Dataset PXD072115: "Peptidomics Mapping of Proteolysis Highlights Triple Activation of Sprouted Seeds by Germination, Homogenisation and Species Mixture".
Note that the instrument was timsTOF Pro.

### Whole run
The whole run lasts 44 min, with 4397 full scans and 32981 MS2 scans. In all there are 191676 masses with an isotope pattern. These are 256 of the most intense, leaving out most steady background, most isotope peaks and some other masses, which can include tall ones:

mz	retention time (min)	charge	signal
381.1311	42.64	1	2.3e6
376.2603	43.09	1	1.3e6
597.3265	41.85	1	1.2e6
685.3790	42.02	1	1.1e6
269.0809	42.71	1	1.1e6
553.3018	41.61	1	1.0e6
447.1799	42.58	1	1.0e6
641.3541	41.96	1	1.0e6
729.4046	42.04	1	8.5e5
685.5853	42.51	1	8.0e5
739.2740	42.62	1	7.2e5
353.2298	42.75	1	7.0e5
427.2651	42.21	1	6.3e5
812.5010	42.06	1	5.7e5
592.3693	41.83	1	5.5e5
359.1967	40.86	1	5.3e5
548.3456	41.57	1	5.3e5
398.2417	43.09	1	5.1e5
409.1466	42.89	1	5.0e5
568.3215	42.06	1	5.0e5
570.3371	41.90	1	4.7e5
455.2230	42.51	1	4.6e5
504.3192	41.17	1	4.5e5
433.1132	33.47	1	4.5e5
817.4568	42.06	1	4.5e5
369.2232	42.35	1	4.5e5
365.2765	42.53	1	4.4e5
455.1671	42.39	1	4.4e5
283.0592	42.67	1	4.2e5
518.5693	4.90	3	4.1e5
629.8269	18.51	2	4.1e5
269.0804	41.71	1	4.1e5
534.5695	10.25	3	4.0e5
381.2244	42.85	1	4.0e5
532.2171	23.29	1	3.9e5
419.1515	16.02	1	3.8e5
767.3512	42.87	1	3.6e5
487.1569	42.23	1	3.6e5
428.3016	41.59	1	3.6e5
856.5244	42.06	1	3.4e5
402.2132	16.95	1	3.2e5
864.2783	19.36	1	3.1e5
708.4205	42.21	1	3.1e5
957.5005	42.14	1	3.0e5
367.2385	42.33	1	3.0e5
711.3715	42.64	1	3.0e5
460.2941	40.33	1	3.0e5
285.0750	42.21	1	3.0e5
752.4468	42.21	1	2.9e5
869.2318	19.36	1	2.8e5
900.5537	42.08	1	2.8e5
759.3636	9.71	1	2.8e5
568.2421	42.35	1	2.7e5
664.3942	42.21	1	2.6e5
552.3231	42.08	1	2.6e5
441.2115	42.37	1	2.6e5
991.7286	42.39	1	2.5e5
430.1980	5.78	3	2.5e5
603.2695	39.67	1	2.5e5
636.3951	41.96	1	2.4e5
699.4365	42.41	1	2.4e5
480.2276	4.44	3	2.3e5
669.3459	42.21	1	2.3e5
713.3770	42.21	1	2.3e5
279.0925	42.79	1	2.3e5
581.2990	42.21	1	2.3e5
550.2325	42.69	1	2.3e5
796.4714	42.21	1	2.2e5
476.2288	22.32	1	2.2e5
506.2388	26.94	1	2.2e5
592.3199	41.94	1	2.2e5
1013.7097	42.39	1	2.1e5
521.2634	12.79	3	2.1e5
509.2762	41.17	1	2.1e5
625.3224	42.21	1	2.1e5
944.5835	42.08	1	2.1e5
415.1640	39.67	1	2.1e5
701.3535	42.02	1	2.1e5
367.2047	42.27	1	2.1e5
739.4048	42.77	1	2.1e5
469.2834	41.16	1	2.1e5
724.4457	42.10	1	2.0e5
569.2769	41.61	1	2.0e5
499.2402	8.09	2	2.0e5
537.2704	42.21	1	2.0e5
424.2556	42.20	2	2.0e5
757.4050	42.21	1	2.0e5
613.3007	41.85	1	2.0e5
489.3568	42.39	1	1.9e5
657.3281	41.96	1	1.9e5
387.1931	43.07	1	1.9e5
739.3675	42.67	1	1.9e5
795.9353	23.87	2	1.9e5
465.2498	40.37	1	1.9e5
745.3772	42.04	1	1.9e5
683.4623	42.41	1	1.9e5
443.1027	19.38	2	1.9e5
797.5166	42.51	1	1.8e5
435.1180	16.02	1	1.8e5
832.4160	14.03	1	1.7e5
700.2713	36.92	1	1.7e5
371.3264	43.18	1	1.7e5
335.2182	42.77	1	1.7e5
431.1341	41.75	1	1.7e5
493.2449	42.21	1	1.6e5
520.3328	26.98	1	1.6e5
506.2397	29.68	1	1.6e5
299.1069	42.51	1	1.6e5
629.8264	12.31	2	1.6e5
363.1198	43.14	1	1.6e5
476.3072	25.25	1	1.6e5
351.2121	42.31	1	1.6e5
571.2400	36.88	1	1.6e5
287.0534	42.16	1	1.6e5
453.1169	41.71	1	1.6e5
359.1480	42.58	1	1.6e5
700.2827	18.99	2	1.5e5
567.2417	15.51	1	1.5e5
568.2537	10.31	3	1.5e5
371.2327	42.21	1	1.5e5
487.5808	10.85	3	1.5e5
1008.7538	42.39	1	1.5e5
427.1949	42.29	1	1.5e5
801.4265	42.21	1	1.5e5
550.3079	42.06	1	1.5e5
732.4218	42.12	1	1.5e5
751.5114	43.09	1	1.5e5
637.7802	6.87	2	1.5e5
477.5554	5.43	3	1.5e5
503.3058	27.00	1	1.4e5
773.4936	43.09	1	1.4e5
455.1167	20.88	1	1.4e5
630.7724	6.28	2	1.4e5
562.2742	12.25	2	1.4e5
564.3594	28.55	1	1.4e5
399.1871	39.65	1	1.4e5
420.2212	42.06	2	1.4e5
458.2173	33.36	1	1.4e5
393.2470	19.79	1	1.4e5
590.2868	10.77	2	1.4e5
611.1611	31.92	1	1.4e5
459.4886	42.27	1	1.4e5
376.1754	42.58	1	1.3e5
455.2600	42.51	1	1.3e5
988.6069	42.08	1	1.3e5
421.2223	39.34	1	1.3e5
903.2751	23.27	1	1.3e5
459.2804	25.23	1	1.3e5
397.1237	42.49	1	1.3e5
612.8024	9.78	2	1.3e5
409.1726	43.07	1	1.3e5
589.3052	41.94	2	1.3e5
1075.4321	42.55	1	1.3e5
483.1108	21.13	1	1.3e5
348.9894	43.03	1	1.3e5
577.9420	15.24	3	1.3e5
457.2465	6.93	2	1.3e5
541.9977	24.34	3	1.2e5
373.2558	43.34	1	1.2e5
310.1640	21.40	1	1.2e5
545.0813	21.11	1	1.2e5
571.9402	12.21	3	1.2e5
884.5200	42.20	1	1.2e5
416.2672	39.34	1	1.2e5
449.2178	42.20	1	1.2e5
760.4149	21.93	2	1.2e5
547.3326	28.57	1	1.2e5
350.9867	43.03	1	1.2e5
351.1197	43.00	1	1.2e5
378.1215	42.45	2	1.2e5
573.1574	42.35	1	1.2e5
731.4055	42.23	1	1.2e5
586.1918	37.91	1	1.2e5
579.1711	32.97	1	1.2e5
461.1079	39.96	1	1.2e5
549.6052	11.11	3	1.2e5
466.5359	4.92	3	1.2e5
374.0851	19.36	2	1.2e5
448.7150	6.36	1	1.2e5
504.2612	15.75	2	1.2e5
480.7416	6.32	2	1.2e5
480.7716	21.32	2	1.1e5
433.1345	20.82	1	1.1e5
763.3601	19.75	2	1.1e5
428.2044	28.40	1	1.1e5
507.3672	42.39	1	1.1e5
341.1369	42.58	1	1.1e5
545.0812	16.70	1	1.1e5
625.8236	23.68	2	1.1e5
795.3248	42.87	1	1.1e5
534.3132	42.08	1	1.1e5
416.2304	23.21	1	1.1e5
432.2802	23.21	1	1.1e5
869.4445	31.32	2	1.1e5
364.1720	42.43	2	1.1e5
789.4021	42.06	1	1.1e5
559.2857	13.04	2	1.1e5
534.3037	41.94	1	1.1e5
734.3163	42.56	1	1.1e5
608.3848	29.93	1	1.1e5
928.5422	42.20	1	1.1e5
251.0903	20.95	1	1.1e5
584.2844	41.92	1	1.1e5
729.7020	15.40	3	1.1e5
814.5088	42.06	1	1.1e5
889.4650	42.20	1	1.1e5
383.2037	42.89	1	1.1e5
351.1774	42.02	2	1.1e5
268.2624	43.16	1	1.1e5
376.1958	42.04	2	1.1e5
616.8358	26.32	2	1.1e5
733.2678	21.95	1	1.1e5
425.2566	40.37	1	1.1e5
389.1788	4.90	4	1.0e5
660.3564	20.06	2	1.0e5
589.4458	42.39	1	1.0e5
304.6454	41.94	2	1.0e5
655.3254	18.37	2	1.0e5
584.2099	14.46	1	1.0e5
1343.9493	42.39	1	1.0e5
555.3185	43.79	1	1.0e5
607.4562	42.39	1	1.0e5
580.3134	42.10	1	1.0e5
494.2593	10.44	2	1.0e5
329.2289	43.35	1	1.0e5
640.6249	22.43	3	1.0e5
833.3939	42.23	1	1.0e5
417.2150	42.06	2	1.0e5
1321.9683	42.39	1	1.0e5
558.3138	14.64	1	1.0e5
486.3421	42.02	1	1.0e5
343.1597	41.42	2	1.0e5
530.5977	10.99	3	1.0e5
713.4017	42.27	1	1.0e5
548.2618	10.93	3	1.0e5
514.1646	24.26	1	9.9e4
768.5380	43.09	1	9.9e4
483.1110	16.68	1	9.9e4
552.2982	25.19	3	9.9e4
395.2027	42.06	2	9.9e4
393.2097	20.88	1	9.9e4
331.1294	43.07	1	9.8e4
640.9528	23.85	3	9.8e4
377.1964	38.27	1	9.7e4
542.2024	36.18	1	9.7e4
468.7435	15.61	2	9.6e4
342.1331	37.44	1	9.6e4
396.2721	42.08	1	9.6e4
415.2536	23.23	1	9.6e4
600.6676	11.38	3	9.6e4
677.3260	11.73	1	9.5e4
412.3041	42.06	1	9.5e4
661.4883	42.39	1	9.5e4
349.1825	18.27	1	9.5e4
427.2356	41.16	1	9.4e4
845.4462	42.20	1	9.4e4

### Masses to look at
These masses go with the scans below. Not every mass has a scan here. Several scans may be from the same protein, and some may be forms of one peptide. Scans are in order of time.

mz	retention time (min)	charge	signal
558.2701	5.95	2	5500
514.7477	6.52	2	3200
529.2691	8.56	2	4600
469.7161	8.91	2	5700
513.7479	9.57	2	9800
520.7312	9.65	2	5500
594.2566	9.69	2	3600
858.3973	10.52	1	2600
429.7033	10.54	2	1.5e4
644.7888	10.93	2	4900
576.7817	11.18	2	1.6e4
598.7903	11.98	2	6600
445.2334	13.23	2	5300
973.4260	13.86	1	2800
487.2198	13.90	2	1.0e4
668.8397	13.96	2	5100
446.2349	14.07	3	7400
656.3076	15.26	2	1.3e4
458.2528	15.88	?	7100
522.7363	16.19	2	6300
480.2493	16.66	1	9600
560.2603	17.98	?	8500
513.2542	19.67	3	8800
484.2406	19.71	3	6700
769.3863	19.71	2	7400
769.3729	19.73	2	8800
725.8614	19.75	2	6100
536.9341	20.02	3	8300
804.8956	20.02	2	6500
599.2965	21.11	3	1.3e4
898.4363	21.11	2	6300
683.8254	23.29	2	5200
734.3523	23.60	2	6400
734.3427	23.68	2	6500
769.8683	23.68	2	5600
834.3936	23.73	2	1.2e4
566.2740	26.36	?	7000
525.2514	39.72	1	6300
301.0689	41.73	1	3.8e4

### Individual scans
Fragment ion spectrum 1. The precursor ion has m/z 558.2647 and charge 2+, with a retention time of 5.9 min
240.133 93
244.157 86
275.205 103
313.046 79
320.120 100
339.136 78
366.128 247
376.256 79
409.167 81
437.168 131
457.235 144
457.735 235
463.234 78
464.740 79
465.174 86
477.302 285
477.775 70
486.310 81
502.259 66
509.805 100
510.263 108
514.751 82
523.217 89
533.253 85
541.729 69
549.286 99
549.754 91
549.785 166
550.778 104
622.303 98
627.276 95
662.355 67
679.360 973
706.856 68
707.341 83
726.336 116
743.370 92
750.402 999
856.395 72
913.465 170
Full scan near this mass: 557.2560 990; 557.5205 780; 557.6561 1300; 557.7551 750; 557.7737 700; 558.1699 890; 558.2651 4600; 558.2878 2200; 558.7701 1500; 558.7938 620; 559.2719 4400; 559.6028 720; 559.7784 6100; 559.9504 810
Interpreted peaks:
- 275.205: y2
- 366.128: b3
- 376.256: y3
- 437.168: b4
- 457.235: y8^2+
- 477.302: y4
- 514.751: y9^2+
- 549.754: precursor-NH3^2+
- 679.360: y6
- 750.402: y7
- 913.465: y8
Matches:
* SDYASDTTKK, 99%

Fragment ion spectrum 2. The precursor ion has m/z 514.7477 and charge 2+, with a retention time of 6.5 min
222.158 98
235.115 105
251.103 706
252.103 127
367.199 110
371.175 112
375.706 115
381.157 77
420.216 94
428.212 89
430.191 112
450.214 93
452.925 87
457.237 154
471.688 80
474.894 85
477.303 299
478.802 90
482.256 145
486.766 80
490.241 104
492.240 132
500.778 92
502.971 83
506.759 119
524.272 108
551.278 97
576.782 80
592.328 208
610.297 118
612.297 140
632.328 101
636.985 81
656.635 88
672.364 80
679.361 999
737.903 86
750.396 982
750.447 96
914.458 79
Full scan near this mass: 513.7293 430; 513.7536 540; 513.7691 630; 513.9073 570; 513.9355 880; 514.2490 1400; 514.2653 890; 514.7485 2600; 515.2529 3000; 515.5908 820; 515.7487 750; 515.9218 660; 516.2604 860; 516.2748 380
Relative to scan 1, the neutral mass is about 87.03 Da lighter. The peaks in common include that scan's y4, y6, y7 and y8^2+.
Interpreted peaks:
- 251.103: a2
- 375.706: y7^2+
- 457.237: y8^2+
- 477.303: y4
- 592.328: y5
- 679.361: y6
- 750.396: y7
Matches:
* DYASDTTKK, 99%

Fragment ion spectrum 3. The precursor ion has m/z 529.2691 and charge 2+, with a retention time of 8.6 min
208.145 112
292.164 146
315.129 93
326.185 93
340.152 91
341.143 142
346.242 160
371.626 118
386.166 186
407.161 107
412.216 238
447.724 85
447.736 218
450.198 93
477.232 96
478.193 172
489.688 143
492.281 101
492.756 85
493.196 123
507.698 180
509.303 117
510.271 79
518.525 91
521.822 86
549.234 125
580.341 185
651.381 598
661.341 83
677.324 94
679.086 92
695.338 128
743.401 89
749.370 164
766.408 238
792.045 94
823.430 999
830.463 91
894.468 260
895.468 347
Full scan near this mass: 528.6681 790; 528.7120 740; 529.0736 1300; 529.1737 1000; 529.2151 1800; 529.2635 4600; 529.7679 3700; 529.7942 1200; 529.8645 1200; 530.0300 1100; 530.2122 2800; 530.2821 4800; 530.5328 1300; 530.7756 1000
Interpreted peaks:
- 292.164: int YK
- 315.129: int AGDA
- 346.242: y3
- 407.161: b4
- 412.216: y8^2+
- 447.736: y9^2+
- 450.198: a5
- 478.193: b5
- 492.281: y4-NH3
- 509.303: y4
- 549.234: b6
- 580.341: y5
- 651.381: y6
- 749.370: y7-NH3
- 766.408: y7
- 823.430: y8
- 894.468: y9
Matches:
* YAGDAAYKAK, 99%

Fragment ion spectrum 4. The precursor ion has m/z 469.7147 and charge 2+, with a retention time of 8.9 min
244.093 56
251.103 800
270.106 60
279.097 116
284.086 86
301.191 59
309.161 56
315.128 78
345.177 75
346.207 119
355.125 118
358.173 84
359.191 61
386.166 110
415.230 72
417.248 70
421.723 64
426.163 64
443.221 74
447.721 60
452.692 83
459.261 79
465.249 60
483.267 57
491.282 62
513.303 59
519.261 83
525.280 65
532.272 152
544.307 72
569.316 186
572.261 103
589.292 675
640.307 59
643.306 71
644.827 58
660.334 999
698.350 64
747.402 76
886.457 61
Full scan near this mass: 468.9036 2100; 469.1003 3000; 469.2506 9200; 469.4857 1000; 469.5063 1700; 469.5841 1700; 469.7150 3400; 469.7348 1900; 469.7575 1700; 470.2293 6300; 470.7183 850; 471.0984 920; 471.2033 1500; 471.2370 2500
Interpreted peaks:
- 244.093: int AGD
- 251.103: a2
- 279.097: b2
- 315.128: int AGDA
- 346.207: y3
- 386.166: int DAAQ
- 417.248: y4
- 532.272: y5
- 572.261: y6-NH3
- 589.292: y6
- 643.306: y7-NH3
- 660.334: y7
Matches:
* DYAGDAAQK, 99%

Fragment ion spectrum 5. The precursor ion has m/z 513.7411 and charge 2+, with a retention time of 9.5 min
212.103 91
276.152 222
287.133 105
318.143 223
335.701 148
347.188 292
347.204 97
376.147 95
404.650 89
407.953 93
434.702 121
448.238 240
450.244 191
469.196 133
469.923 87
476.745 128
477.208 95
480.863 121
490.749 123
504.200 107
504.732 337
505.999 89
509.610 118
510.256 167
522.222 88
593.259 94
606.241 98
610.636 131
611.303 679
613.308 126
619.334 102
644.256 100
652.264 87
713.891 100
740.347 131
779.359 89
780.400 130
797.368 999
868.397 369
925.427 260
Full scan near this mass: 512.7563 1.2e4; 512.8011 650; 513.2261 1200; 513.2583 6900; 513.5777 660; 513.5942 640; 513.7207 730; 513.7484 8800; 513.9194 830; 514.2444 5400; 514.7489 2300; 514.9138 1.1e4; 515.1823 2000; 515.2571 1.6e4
Interpreted peaks:
- 212.103: b3-H2O
- 276.152: y2
- 287.133: b4
- 347.188: y3
- 434.702: y8^2+
- 448.238: y4
- 504.732: precursor-H2O^2+
- 611.303: y5
- 740.347: y6
- 779.359: y7-H2O
- 797.368: y7
- 868.397: y8
- 925.427: y9
Matches:
* TGAGEYTAEK, 99%

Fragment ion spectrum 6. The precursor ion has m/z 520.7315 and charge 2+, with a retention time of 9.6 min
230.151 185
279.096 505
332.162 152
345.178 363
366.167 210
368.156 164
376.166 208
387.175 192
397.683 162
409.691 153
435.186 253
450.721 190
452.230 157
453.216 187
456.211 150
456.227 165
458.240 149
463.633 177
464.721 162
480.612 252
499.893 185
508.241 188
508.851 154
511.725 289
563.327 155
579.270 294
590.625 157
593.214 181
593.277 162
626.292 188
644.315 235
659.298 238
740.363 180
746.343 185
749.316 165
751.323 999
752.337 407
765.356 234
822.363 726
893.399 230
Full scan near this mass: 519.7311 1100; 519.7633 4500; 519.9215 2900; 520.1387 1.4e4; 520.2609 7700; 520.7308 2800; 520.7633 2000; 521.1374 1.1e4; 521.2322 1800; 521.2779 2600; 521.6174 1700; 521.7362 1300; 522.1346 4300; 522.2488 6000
Interpreted peaks:
- 230.151: b2
- 345.178: b3
- 376.166: b7^2+
- 508.241: b4
- 511.725: precursor-H2O^2+
- 579.270: b5
- 751.323: b7
- 822.363: b8
- 893.399: b9
Matches:
* TKDYAGDAAE, 99%

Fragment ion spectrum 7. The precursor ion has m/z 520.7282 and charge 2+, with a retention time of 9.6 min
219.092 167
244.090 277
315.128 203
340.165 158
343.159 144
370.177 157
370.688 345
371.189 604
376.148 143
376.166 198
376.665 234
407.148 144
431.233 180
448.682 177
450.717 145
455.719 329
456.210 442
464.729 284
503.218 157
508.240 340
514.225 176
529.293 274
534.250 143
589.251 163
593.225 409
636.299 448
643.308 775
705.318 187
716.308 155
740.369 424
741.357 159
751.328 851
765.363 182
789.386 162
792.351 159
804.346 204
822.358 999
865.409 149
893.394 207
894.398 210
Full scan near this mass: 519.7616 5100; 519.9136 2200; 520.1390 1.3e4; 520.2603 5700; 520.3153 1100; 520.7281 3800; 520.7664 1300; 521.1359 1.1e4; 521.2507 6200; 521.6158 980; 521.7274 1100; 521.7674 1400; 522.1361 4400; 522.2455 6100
Same precursor as scan 6 and at about the same time. The peaks in common include scan 6's b4, b7, b7^2+, b8 and b9.
Interpreted peaks:
- 315.128: int AGDA
- 376.166: b7^2+
- 508.240: b4
- 636.299: b6
- 751.328: b7
- 804.346: b8-H2O
- 822.358: b8
- 865.409: a9
- 893.394: b9
- 894.398: b9 13C
Matches:
* TKDYAGDAAE, 99%

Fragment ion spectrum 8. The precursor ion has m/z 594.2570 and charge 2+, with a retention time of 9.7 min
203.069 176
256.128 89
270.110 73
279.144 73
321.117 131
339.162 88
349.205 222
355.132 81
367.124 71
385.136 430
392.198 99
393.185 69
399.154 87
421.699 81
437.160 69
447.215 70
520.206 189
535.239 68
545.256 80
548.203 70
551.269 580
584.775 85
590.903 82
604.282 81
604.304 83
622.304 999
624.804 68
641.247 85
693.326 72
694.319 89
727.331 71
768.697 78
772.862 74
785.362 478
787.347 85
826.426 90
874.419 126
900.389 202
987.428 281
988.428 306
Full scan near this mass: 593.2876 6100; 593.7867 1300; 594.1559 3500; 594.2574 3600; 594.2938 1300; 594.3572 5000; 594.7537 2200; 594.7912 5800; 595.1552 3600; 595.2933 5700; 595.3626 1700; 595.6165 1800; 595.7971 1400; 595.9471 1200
Interpreted peaks:
- 270.110: b3-H2O
- 349.205: y3
- 385.136: b4-H2O
- 393.185: y7^2+
- 548.203: b5-H2O
- 551.269: y5
- 604.282: y6-H2O
- 622.304: y6
- 785.362: y7
- 900.389: y8
- 987.428: y9
- 988.428: y9 13C
Matches:
* EASDYASDTTK, 99%

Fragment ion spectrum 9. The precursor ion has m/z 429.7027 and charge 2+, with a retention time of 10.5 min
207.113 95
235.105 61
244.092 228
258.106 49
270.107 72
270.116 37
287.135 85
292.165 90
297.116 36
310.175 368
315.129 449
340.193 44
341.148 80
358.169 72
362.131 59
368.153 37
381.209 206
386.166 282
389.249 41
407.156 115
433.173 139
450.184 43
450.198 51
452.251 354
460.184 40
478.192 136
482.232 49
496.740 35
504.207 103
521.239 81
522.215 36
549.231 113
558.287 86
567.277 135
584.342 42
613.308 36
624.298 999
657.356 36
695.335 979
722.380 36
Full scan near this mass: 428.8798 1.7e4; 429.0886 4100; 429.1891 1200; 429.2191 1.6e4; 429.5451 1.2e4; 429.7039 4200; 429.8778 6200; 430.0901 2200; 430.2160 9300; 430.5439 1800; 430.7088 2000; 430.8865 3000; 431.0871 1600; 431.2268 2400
Against scan 3, this peptide measures about 199.13 Da lighter. Recurring here: that scan's b4, b5 and b6. Shifted by that mass: that scan's y4 to 310.175 (y2 here), y5 to 381.209 (y3 here), y6 to 452.251 (y4 here), y7 to 567.277 (y5 here), y8 to 624.298 (y6 here).
Interpreted peaks:
- 207.113: a2
- 235.105: b2
- 244.092: int AGD
- 258.106: int DAA
- 292.165: y2-H2O
- 310.175: y2
- 315.129: int AGDA
- 381.209: y3
- 407.156: b4
- 450.198: a5
- 452.251: y4
- 460.184: b5-H2O
- 478.192: b5
- 521.239: a6
- 549.231: b6
- 567.277: y5
- 624.298: y6
- 695.335: y7
Matches:
* YAGDAAYK, 99%

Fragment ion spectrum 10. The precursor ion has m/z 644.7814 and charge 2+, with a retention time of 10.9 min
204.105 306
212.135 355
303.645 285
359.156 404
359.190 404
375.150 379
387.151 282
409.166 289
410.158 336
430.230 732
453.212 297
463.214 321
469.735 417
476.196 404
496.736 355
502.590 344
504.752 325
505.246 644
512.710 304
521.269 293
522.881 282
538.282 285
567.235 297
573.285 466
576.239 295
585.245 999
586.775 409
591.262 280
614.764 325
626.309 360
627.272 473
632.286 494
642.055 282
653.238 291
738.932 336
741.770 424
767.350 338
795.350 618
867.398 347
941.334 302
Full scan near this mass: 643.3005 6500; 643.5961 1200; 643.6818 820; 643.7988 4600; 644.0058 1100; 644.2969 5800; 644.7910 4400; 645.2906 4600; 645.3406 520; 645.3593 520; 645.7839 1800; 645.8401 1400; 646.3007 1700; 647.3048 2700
Interpreted peaks:
- 359.190: b3
- 375.150: int ASDT
- 430.230: b4
- 476.196: y5-H2O
- 576.239: b11-H2O^2+
- 585.245: b11^2+
- 632.286: b6
- 767.350: a7
- 795.350: b7
Matches:
* TKEASDYASDTT, 80%

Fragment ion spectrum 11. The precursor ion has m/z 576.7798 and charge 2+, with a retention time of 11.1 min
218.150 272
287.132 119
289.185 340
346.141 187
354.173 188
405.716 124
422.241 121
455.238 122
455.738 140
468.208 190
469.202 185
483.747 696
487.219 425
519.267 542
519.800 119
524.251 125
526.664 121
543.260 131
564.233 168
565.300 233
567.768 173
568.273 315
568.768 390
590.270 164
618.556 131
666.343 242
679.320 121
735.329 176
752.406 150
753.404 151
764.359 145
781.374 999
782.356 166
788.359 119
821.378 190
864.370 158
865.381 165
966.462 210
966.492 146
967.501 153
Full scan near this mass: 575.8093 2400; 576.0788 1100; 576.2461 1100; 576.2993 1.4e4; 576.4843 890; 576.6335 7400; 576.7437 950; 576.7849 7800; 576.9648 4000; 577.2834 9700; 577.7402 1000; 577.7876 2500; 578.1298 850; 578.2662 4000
Interpreted peaks:
- 218.150: y2
- 289.185: y3
- 354.173: b4-H2O
- 455.238: y8^2+
- 455.738: y8^2+ 13C
- 468.208: b9^2+
- 469.202: b5-H2O
- 483.747: y9^2+
- 487.219: b5
- 519.267: y10^2+
- 565.300: y5
- 567.768: precursor-H2O^2+
- 568.273: precursor-NH3^2+
- 666.343: y6
- 735.329: b7
- 764.359: y7-NH3
- 781.374: y7
- 864.370: b8
- 865.381: b8 13C
- 966.492: y9
- 967.501: y9 13C
Matches:
* DAGKDTFEAAK, 99%

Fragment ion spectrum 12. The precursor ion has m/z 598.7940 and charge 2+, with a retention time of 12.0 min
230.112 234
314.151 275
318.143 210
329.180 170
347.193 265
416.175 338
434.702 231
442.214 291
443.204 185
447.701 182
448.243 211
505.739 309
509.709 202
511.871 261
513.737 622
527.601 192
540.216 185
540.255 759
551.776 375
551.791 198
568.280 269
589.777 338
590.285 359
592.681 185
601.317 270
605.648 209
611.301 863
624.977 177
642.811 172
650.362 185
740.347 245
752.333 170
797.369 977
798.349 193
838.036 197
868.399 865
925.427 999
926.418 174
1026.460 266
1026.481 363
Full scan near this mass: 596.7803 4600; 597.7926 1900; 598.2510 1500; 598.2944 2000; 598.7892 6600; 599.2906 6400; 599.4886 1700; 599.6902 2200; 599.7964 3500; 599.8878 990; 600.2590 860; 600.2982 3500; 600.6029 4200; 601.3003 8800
Relative to scan 5, the neutral mass is about 170.11 Da heavier. Shared peaks include that scan's y3, y4, y5, y6, y7, y8, y8^2+ and y9.
Interpreted peaks:
- 230.112: int ATG
- 329.180: b4
- 347.193: y3
- 434.702: y8^2+
- 448.243: y4
- 513.737: y10^2+
- 540.255: y11-H2O^2+
- 568.280: b7-H2O
- 589.777: precursor-H2O^2+
- 590.285: precursor-NH3^2+
- 611.301: y5
- 740.347: y6
- 797.369: y7
- 868.399: y8
- 925.427: y9
- 1026.481: y10
Matches:
* VATGAGEYTAEK, 99%

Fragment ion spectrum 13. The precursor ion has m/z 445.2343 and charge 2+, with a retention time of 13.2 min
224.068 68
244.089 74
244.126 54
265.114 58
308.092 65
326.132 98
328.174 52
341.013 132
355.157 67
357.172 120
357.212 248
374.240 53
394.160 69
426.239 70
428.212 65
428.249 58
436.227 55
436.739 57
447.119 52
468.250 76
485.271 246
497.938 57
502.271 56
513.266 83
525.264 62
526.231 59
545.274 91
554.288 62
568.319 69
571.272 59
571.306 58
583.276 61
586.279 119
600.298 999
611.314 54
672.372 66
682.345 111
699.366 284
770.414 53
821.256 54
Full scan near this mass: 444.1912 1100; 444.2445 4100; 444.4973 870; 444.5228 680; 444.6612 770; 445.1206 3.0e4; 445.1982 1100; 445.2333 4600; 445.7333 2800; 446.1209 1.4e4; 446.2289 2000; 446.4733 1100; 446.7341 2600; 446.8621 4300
Interpreted peaks:
- 244.126: b2
- 357.212: b3
- 436.227: precursor-H2O^2+
- 485.271: b4
- 583.276: b5-NH3
- 600.298: b5
- 682.345: b6-NH3
- 699.366: b6
Matches:
* DKIQDVAT, 99%

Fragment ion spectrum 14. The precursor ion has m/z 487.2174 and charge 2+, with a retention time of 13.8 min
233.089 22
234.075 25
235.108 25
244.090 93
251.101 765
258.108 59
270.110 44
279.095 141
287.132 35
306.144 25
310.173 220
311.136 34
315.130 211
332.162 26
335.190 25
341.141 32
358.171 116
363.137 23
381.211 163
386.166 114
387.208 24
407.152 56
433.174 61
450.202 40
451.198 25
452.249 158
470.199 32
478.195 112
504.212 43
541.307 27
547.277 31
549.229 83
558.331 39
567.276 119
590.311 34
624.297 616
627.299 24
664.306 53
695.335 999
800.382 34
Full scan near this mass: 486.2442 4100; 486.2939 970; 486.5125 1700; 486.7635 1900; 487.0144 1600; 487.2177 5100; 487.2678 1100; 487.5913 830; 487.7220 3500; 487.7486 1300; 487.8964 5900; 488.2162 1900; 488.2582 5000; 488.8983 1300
Against scan 9, this peptide measures about 115.03 Da heavier. Recurring here: that scan's y2, y3, y4, y5, y6 and y7.
Interpreted peaks:
- 235.108: int YA
- 244.090: int AGD
- 251.101: a2
- 258.108: int DAA
- 279.095: b2
- 306.144: int AAY
- 310.173: y2
- 315.130: int AGDA
- 381.211: y3
- 407.152: b4
- 452.249: y4
- 567.276: y5
- 624.297: y6
- 695.335: y7
Matches:
* DYAGDAAYK, 99%

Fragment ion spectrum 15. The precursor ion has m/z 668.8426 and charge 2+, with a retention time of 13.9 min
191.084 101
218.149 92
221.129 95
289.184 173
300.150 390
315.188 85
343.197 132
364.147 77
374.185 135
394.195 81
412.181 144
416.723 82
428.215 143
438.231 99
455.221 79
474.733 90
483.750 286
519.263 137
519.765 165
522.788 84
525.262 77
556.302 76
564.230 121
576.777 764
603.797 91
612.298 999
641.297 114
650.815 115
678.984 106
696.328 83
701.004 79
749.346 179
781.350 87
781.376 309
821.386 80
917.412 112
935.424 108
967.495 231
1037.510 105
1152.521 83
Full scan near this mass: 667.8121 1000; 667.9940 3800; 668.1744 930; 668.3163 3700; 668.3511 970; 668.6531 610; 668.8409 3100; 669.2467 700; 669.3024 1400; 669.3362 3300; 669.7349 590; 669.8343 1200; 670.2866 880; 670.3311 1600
Compared with scan 11, this peptide measures about 184.13 Da heavier. Recurring here: that scan's y2, y3, y7, y9^2+ and y10^2+.
Interpreted peaks:
- 218.149: y2
- 289.184: y3
- 300.150: b3
- 364.147: int DTF
- 428.215: b5
- 474.733: y9-H2O^2+
- 483.750: y9^2+
- 519.263: y10^2+
- 519.765: y10^2+ 13C
- 556.302: b6
- 576.777: y11^2+
- 603.797: y12-NH3^2+
- 612.298: y12^2+
- 781.376: y7
- 1037.510: y10
Matches:
* IADAGKDTFEAAK, 99%

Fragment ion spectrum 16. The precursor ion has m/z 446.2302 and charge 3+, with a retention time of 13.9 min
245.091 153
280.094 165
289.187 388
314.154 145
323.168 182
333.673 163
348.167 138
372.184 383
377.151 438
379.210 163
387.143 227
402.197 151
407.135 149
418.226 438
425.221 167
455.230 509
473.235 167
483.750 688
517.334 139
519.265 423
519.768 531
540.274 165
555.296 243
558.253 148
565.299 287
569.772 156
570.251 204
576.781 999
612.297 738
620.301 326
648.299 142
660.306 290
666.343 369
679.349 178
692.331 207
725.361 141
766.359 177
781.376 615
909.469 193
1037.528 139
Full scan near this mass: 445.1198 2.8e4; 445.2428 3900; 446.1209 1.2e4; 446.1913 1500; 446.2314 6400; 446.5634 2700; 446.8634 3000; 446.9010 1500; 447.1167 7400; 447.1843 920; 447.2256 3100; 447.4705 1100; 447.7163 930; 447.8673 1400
The same neutral mass as scan 15, at another charge and at about the same time. The peaks in common include that scan's y3, y7, y9^2+, y10, y10^2+, y11^2+ and y12^2+.
Interpreted peaks:
- 289.187: y3
- 333.673: y6^2+
- 372.184: int DAGK
- 402.197: int GKDT
- 418.226: y4
- 455.230: y8^2+
- 483.750: y9^2+
- 519.265: y10^2+
- 519.768: y10^2+ 13C
- 565.299: y5
- 576.781: y11^2+
- 612.297: y12^2+
- 666.343: y6
- 781.376: y7
- 909.469: y8
- 1037.528: y10
Matches:
* IADAGKDTFEAAK, 99%

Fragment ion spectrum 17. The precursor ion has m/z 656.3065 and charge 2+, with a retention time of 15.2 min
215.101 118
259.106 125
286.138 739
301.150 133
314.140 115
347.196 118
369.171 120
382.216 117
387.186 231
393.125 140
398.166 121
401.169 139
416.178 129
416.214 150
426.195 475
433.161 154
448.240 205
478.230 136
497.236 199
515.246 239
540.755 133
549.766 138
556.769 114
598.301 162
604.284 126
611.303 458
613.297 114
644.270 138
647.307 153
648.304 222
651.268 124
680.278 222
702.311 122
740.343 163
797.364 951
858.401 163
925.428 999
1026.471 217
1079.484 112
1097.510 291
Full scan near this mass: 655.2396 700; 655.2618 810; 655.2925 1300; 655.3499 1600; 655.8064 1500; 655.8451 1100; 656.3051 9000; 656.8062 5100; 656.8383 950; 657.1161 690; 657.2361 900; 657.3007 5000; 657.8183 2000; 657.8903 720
Compared with scan 12, the neutral mass is about 115.03 Da heavier. Shared peaks include scan 12's y3, y4, y5, y6, y7, y9 and y10.
Interpreted peaks:
- 215.101: b2
- 286.138: b3
- 301.150: int ATGA
- 347.196: y3
- 369.171: b4-H2O
- 387.186: b4
- 426.195: b5-H2O
- 448.240: y4
- 497.236: b6-H2O
- 515.246: b6
- 611.303: y5
- 647.307: precursor-H2O^2+
- 740.343: y6
- 797.364: y7
- 925.428: y9
- 1026.471: y10
- 1079.484: y11-H2O
- 1097.510: y11
Matches:
* DVATGAGEYTAEK, 99%

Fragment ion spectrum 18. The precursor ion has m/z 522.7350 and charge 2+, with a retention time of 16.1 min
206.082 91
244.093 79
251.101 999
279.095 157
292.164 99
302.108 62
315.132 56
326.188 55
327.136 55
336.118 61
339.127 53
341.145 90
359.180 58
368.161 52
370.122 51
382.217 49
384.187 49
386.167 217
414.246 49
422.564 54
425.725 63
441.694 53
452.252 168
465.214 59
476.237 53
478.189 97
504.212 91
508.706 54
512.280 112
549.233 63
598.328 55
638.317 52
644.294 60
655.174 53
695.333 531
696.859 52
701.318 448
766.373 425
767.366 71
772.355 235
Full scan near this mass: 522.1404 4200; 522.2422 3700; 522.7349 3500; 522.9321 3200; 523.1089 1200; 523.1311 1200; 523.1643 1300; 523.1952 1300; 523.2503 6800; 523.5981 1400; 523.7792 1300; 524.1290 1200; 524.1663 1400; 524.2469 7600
Against scan 14, the neutral mass is about 71.04 Da heavier. The peaks in common include scan 14's b2. Moved by the same mass: scan 14's y3 to 452.252 (y4 here), y5 to 638.317 (y6 here), y6 to 695.333 (y7 here), y7 to 766.373 (y8 here).
Interpreted peaks:
- 244.093: int AGD
- 251.101: a2
- 279.095: b2
- 292.164: int YK
- 315.132: int AGDA
- 452.252: y4
- 465.214: y9^2+
- 638.317: y6
- 695.333: y7
- 766.373: y8
Matches:
* DYAGDAAYKA, 99%

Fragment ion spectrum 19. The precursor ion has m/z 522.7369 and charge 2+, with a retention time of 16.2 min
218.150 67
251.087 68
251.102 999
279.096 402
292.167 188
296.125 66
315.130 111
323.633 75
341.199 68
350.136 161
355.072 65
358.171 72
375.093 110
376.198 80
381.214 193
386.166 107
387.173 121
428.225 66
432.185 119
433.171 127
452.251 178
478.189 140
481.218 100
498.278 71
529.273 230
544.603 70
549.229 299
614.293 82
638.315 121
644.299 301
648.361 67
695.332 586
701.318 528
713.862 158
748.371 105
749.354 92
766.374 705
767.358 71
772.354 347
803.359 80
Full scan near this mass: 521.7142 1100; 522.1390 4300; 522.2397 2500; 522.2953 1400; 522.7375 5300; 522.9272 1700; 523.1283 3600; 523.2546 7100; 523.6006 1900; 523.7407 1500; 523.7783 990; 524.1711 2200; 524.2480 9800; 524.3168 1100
Same precursor as scan 18 and at about the same time. Recurring here: scan 18's b2, y4, y6, y7 and y8.
Interpreted peaks:
- 218.150: y2
- 251.102: a2
- 279.096: b2
- 292.167: int YK
- 315.130: int AGDA
- 350.136: b3
- 381.214: y3
- 452.251: y4
- 638.315: y6
- 695.332: y7
- 749.354: y8-NH3
- 766.374: y8
Matches:
* DYAGDAAYKA, 99%

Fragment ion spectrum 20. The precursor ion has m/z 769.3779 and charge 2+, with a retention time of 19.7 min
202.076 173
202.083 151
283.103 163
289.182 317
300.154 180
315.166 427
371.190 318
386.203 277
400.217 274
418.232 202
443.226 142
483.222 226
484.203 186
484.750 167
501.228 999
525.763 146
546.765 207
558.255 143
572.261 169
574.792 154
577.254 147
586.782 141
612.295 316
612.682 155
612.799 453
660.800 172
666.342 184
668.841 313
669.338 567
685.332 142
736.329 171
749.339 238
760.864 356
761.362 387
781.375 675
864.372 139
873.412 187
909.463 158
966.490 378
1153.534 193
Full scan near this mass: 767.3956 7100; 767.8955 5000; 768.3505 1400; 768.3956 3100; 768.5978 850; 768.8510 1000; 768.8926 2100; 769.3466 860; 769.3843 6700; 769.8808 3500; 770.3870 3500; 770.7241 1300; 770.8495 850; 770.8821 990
Against scan 15, the neutral mass is about 201.07 Da heavier. The peaks in common include scan 15's y3, y7 and y12^2+. Shifted by that mass: scan 15's b3 to 501.228 (b5 here).
Interpreted peaks:
- 202.083: b2
- 289.182: y3
- 300.154: int IAD
- 315.166: b3
- 371.190: int IADA
- 386.203: b4
- 400.217: y4-H2O
- 418.232: y4
- 483.222: b5-H2O
- 484.203: b5-NH3
- 501.228: b5
- 572.261: b6
- 612.295: y12^2+
- 612.799: y12^2+ 13C
- 660.800: b13^2+
- 666.342: y6
- 668.841: y13^2+
- 760.864: precursor-NH3^2+
- 761.362: precursor-NH3^2+ 13C
- 781.375: y7
- 909.463: y8
- 966.490: y9
Matches:
* SNIADAGKDTFEAAK, 99%

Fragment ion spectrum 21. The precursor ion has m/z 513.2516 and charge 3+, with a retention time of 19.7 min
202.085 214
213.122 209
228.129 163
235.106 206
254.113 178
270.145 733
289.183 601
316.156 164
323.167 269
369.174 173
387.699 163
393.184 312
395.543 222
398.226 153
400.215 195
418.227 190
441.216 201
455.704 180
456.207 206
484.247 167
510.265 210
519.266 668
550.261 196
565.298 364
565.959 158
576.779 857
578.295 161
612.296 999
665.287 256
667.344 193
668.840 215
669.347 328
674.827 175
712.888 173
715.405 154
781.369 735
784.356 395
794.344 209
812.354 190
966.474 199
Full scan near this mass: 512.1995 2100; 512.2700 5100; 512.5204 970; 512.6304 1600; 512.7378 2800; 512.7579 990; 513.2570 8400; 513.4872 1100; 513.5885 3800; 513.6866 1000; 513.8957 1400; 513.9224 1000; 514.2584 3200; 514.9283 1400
Same neutral mass as scan 20, in a different charge state and at about the same time. Recurring here: that scan's b2, y3, y4, y7, y9, y12^2+ and y13^2+.
Interpreted peaks:
- 202.085: b2
- 289.183: y3
- 369.174: b4-NH3
- 400.215: y4-H2O
- 418.227: y4
- 510.265: y10-H2O^2+
- 519.266: y10^2+
- 565.298: y5
- 576.779: y11^2+
- 612.296: y12^2+
- 668.840: y13^2+
- 669.347: y13^2+ 13C
- 781.369: y7
- 966.474: y9
Matches:
* SNIADAGKDTFEAAK, 99%

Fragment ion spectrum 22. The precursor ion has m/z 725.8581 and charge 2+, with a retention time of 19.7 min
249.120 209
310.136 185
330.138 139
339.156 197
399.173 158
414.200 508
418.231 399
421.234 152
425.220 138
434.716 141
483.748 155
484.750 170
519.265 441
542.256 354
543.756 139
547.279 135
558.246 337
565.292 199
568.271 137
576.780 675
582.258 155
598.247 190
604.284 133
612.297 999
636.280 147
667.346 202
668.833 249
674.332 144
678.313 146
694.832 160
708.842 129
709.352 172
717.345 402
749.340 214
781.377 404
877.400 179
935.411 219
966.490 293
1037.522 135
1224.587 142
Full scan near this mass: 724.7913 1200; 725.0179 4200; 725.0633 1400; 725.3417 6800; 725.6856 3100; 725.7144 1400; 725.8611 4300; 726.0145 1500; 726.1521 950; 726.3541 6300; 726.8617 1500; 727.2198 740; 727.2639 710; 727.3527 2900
Compared with scan 21, this peptide measures about 87.03 Da lighter. Shared peaks include that scan's y4, y5, y7, y9, y10^2+, y11^2+, y12^2+ and y13^2+.
Interpreted peaks:
- 414.200: b4
- 418.231: y4
- 434.716: b9-H2O^2+
- 483.748: y9^2+
- 519.265: y10^2+
- 542.256: b6
- 547.279: y5-H2O
- 565.292: y5
- 568.271: y11-NH3^2+
- 576.780: y11^2+
- 612.297: y12^2+
- 668.833: y13^2+
- 717.345: precursor-NH3^2+
- 781.377: y7
- 966.490: y9
- 1037.522: y10
Matches:
* NIADAGKDTFEAAK, 99%

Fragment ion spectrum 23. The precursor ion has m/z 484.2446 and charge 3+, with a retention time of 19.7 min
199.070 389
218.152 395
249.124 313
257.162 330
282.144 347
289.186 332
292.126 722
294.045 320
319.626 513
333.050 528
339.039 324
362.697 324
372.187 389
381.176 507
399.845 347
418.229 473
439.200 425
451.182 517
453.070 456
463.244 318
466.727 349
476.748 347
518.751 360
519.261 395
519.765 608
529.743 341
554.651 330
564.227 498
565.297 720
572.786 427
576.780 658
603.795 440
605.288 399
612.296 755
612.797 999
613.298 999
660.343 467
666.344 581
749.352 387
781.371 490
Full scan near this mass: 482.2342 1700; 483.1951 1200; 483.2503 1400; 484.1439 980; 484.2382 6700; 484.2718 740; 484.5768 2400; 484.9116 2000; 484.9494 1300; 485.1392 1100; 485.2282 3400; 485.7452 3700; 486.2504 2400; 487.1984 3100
The same neutral mass as scan 22, in a different charge state and at about the same time. Recurring here: scan 22's y4, y5, y7, y10^2+, y11^2+ and y12^2+.
Interpreted peaks:
- 218.152: y2
- 257.162: int AGK
- 282.144: b3-NH3
- 289.186: y3
- 372.187: int DAGK
- 418.229: y4
- 519.261: y10^2+
- 565.297: y5
- 576.780: y11^2+
- 612.296: y12^2+
- 612.797: y12^2+ 13C
- 613.298: y12^2+ 13C2
- 666.344: y6
- 781.371: y7
Matches:
* NIADAGKDTFEAAK, 99%

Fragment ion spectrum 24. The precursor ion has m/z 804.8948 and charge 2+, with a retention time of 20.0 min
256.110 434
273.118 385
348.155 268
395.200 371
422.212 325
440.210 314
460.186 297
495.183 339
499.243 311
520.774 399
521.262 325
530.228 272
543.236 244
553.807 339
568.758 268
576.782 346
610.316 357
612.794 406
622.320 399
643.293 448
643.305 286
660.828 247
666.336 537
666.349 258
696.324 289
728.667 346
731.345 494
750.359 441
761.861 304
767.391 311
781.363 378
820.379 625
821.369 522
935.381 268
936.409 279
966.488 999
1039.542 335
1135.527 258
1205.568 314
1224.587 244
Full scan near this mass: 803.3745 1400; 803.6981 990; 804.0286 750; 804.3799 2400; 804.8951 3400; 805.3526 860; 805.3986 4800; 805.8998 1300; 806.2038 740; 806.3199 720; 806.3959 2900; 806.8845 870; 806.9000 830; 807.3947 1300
Against scan 20, the neutral mass is about 71.03 Da heavier. Shared peaks include scan 20's y6, y7 and y9. Moved by the same mass, divided by the ion's charge: scan 20's b2 to 273.118 (b3 here), b6 to 643.305 (b7 here), b13^2+ to 696.324 (b14^2+ here).
Interpreted peaks:
- 273.118: b3
- 348.155: int FEA
- 440.210: b5-NH3
- 576.782: y11^2+
- 643.305: b7
- 666.349: y6
- 696.324: b14^2+
- 781.363: y7
- 966.488: y9
- 1135.527: y11-NH3
- 1205.568: y12-H2O
Matches:
* ASNIADAGKDTFEAAK, 90%

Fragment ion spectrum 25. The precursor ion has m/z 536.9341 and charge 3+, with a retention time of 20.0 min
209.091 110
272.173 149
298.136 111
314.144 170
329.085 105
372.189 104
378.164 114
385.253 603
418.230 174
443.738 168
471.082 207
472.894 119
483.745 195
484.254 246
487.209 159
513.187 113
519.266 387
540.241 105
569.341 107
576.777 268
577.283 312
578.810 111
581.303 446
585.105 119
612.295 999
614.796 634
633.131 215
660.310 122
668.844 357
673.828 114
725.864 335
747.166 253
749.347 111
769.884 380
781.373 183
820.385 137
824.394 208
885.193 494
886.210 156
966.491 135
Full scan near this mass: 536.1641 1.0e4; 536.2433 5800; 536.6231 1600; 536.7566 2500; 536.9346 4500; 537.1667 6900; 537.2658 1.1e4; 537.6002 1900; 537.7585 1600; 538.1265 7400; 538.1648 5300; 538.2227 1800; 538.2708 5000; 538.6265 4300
Same neutral mass as scan 24, at another charge and at about the same time. The peaks in common include that scan's y7, y9 and y11^2+.
Interpreted peaks:
- 372.189: int DAGK
- 378.164: int TFE
- 418.230: y4
- 483.745: y9^2+
- 519.266: y10^2+
- 576.777: y11^2+
- 577.283: y11^2+ 13C
- 612.295: y12^2+
- 668.844: y13^2+
- 725.864: y14^2+
- 781.373: y7
- 966.491: y9
Matches:
* ASNIADAGKDTFEAAK, 99%

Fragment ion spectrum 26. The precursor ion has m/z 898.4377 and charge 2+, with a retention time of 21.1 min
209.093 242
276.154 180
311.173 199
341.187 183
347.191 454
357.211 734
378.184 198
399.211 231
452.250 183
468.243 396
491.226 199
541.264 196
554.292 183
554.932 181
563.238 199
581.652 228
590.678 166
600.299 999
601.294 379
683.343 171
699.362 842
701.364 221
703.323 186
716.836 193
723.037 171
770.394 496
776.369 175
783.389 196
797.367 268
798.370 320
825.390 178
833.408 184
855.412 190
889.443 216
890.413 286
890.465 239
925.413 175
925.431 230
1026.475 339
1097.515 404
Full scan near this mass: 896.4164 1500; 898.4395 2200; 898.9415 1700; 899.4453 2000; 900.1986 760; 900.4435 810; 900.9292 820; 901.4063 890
Relative to scan 17, this peptide measures about 484.26 Da heavier. The peaks in common include scan 17's y3, y7, y9, y10 and y11. Moved by the same mass: scan 17's b2 to 699.362 (b6 here), b3 to 770.394 (b7 here).
Interpreted peaks:
- 276.154: y2
- 347.191: y3
- 357.211: b3
- 468.243: b4-NH3
- 600.299: b5
- 699.362: b6
- 716.836: b14-NH3^2+
- 770.394: b7
- 797.367: y7
- 825.390: b16^2+
- 889.443: precursor-H2O^2+
- 925.431: y9
- 1026.475: y10
- 1097.515: y11
Matches:
* DKIQDVATGAGEYTAEK, 99%

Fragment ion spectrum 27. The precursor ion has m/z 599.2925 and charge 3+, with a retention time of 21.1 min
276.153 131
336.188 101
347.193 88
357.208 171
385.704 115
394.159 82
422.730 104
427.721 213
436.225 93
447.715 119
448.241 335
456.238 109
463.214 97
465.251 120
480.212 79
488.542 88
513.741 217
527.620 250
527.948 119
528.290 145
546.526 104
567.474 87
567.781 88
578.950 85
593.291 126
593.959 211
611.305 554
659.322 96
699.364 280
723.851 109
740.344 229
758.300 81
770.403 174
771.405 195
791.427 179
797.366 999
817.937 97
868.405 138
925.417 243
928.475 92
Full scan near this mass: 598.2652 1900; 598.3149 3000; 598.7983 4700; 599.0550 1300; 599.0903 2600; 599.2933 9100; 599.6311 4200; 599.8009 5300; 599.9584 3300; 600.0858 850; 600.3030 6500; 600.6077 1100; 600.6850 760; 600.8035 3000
The same neutral mass as scan 26, at another charge and at about the same time. The peaks in common include scan 26's b3, b6, b7, y2, y3, y7 and y9.
Interpreted peaks:
- 276.153: y2
- 347.193: y3
- 357.208: b3
- 385.704: b7^2+
- 394.159: int EYT
- 427.721: b8-NH3^2+
- 436.225: b8^2+
- 448.241: y4
- 463.214: y9^2+
- 513.741: y10^2+
- 593.291: b12^2+
- 611.305: y5
- 699.364: b6
- 740.344: y6
- 770.403: b7
- 797.366: y7
- 868.405: y8
- 925.417: y9
- 928.475: b9
Matches:
* DKIQDVATGAGEYTAEK, 99%

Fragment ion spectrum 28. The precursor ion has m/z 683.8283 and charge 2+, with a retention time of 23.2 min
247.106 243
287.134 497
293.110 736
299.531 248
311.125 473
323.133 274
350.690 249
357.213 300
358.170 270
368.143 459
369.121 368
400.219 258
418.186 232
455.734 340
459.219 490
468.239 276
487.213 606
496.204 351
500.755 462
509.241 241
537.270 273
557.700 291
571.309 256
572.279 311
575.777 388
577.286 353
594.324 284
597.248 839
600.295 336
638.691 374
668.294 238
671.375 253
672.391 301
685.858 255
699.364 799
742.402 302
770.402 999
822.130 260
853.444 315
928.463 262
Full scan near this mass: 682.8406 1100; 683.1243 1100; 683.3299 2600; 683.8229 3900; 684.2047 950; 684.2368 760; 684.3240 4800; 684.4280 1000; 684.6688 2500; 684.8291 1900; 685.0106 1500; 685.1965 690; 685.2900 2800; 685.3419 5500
Against scan 27, the neutral mass is about 429.21 Da lighter. Shared peaks include scan 27's b3, b6, b7 and b9. Moved by the same mass: that scan's y6 to 311.125 (y2 here), y7 to 368.143 (y3 here), y9 to 496.204 (y5 here).
Interpreted peaks:
- 287.134: int TGAG
- 293.110: y2-H2O
- 311.125: y2
- 357.213: b3
- 368.143: y3
- 455.734: b9-H2O^2+
- 468.239: b4-NH3
- 496.204: y5
- 597.248: y6
- 600.295: b5
- 668.294: y7
- 699.364: b6
- 742.402: a7
- 770.402: b7
- 853.444: b8-H2O
- 928.463: b9
Matches:
* DKIQDVATGAGEY, 99%

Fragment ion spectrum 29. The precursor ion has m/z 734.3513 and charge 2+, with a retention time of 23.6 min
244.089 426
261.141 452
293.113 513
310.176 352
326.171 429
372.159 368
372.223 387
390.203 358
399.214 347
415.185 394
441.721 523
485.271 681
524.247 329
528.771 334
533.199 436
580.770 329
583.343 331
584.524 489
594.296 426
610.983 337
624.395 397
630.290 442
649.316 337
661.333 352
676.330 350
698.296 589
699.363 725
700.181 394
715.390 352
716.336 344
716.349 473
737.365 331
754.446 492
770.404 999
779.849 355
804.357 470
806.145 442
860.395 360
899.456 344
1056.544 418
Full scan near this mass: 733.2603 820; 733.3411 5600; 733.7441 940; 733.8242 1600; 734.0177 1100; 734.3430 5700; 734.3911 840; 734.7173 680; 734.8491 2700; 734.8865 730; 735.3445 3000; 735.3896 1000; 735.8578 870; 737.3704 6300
Compared with scan 28, this peptide measures about 101.05 Da heavier. Recurring here: scan 28's b6 and b7. Shifted by that mass: that scan's y6 to 698.296 (y7 here).
Interpreted peaks:
- 485.271: b4
- 528.771: b11^2+
- 698.296: y7
- 699.363: b6
- 770.404: b7
- 1056.544: b11
Matches:
* DKIQDVATGAGEYT, 70%

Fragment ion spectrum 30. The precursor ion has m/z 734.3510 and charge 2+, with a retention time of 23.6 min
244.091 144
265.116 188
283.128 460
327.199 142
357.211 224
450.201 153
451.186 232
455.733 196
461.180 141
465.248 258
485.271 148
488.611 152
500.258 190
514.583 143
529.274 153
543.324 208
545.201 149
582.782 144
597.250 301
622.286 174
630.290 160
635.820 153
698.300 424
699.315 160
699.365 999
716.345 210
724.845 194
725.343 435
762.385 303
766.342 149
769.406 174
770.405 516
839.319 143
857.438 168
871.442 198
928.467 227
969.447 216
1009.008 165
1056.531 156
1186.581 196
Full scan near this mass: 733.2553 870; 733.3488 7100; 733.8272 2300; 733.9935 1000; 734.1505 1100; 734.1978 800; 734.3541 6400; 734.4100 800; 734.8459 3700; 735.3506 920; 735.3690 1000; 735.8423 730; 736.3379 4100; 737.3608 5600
Relative to scan 28, the neutral mass is about 101.05 Da heavier. Recurring here: scan 28's b3, b6, b7 and b9. Shifted by that mass: that scan's y5 to 597.250 (y6 here), y6 to 698.300 (y7 here).
Interpreted peaks:
- 244.091: int QD
- 265.116: y2-H2O
- 283.128: y2
- 357.211: b3
- 451.186: y4-H2O
- 455.733: b9-H2O^2+
- 485.271: b4
- 500.258: b10^2+
- 597.250: y6
- 698.300: y7
- 699.365: b6
- 725.343: precursor-H2O^2+
- 770.405: b7
- 871.442: b8
- 928.467: b9
- 1056.531: b11
Matches:
* DKIQDVATGAGEYT, 99%

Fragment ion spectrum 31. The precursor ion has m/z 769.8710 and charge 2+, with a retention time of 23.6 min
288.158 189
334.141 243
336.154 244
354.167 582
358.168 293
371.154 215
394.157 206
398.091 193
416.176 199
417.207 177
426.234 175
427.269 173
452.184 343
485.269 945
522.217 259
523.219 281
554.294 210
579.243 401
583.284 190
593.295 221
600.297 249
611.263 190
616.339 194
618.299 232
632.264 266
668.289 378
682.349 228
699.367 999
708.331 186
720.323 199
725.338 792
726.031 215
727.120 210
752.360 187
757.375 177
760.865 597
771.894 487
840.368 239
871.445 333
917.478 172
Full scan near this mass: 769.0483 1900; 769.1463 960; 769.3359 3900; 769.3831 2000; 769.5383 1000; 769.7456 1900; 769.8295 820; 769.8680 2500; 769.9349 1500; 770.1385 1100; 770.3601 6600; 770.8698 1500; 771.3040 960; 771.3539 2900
Relative to scan 30, the neutral mass is about 71.04 Da heavier. Shared peaks include scan 30's b4, b6 and b8. Moved by the same mass: that scan's y2 to 354.167 (y3 here), y6 to 668.289 (y7 here).
Interpreted peaks:
- 336.154: y3-H2O
- 354.167: y3
- 394.157: int EYT
- 485.269: b4
- 522.217: y5-H2O
- 593.295: b12^2+
- 600.297: b5
- 611.263: y6
- 668.289: y7
- 682.349: b6-NH3
- 699.367: b6
- 725.338: b14^2+
- 760.865: precursor-H2O^2+
- 840.368: y9
- 871.445: b8
Matches:
* DKIQDVATGAGEYTA, 99%

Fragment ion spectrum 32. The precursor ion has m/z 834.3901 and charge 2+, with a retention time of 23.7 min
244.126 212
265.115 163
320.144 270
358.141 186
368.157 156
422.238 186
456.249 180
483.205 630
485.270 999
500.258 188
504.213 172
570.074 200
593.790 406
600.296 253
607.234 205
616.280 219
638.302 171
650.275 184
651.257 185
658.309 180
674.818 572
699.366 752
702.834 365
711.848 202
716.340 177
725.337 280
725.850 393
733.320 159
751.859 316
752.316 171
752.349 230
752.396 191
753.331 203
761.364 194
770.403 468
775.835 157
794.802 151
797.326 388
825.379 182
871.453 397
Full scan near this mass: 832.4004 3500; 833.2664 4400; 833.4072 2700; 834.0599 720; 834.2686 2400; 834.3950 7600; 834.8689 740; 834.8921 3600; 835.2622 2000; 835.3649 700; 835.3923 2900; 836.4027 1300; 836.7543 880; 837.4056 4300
Relative to scan 27, the neutral mass is about 128.09 Da lighter. Shared peaks include scan 27's b6 and b7. Moved by the same mass: that scan's y4 to 320.144 (y3 here), y5 to 483.205 (y4 here), y9 to 797.326 (y8 here).
Interpreted peaks:
- 244.126: b2
- 265.115: int YT
- 320.144: y3
- 483.205: y4
- 485.270: b4
- 500.258: b10^2+
- 600.296: b5
- 651.257: y6-H2O
- 674.818: b13^2+
- 699.366: b6
- 716.340: b14-H2O^2+
- 725.337: b14^2+
- 751.859: b15-H2O^2+
- 752.349: b15-NH3^2+
- 752.396: b7-H2O
- 770.403: b7
- 797.326: y8
- 825.379: precursor-H2O^2+
- 871.453: b8
Matches:
* DKIQDVATGAGEYTAE, 99%

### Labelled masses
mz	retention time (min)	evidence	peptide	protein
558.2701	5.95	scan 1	SDYASDTTKK	Embryonic protein DC-8-like (A0A1S2YPX2)
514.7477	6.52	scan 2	DYASDTTKK	Embryonic protein DC-8-like (A0A1S2YPX2)
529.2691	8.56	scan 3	YAGDAAYKAK	Embryonic protein DC-8-like (A0A1S2YPX2)
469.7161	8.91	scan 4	DYAGDAAQK	Embryonic protein DC-8-like (A0A1S2YPX2)
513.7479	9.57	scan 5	TGAGEYTAEK	Embryonic protein DC-8-like (A0A1S2YPX2)
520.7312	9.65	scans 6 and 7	TKDYAGDAAE	Embryonic protein DC-8-like (A0A1S2YPX2)
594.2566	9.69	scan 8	EASDYASDTTK	Embryonic protein DC-8-like (A0A1S2YPX2)
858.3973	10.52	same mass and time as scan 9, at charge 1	YAGDAAYK	Embryonic protein DC-8-like (A0A1S2YPX2)
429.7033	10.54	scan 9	YAGDAAYK	Embryonic protein DC-8-like (A0A1S2YPX2)
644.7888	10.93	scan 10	TKEASDYASDTT (uncertain)	Embryonic protein DC-8-like (A0A1S2YPX2), if the peptide is right
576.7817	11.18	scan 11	DAGKDTFEAAK	Embryonic protein DC-8-like (A0A1S2YPX2)
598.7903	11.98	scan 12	VATGAGEYTAEK	Embryonic protein DC-8-like (A0A1S2YPX2)
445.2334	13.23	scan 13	DKIQDVAT	Embryonic protein DC-8-like (A0A1S2YPX2)
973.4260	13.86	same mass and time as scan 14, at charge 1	DYAGDAAYK	Embryonic protein DC-8-like (A0A1S2YPX2)
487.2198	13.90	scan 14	DYAGDAAYK	Embryonic protein DC-8-like (A0A1S2YPX2)
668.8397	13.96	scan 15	IADAGKDTFEAAK	Embryonic protein DC-8-like (A0A1S2YPX2)
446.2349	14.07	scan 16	IADAGKDTFEAAK	Embryonic protein DC-8-like (A0A1S2YPX2)
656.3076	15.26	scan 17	DVATGAGEYTAEK	Embryonic protein DC-8-like (A0A1S2YPX2)
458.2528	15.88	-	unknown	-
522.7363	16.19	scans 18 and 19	DYAGDAAYKA	Embryonic protein DC-8-like (A0A1S2YPX2)
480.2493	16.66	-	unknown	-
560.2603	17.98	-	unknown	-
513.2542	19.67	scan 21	SNIADAGKDTFEAAK	Embryonic protein DC-8-like (A0A1S2YPX2)
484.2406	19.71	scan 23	NIADAGKDTFEAAK	Embryonic protein DC-8-like (A0A1S2YPX2)
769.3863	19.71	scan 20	SNIADAGKDTFEAAK	Embryonic protein DC-8-like (A0A1S2YPX2)
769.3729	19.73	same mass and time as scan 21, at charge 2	SNIADAGKDTFEAAK	Embryonic protein DC-8-like (A0A1S2YPX2)
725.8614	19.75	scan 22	NIADAGKDTFEAAK	Embryonic protein DC-8-like (A0A1S2YPX2)
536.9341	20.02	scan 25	ASNIADAGKDTFEAAK	Embryonic protein DC-8-like (A0A1S2YPX2)
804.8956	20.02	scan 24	ASNIADAGKDTFEAAK	Embryonic protein DC-8-like (A0A1S2YPX2)
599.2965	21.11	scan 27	DKIQDVATGAGEYTAEK	Embryonic protein DC-8-like (A0A1S2YPX2)
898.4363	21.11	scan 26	DKIQDVATGAGEYTAEK	Embryonic protein DC-8-like (A0A1S2YPX2)
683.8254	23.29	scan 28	DKIQDVATGAGEY	Embryonic protein DC-8-like (A0A1S2YPX2)
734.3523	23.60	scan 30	DKIQDVATGAGEYT	Embryonic protein DC-8-like (A0A1S2YPX2)
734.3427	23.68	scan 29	DKIQDVATGAGEYT (uncertain)	Embryonic protein DC-8-like (A0A1S2YPX2), if the peptide is right
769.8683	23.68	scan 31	DKIQDVATGAGEYTA	Embryonic protein DC-8-like (A0A1S2YPX2)
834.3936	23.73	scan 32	DKIQDVATGAGEYTAE	Embryonic protein DC-8-like (A0A1S2YPX2)
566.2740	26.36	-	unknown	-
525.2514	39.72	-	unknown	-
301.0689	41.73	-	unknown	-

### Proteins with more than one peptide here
- Scans 1, 2, 3, 4, 5, 6, 7, 8, 9, 11, 12, 13, 14, 15, 16, 17, 18, 19, 20, 21, 22, 23, 24, 25, 26, 27, 28, 30, 31 and 32: 23 peptides of Embryonic protein DC-8-like (LOC101509550, A0A1S2YPX2). These scans cover residues 263-271, 274-284, 312-321, 336-344, 347-358 and 372-404 of its 424 residues. Scans 10 and 29 may belong here too.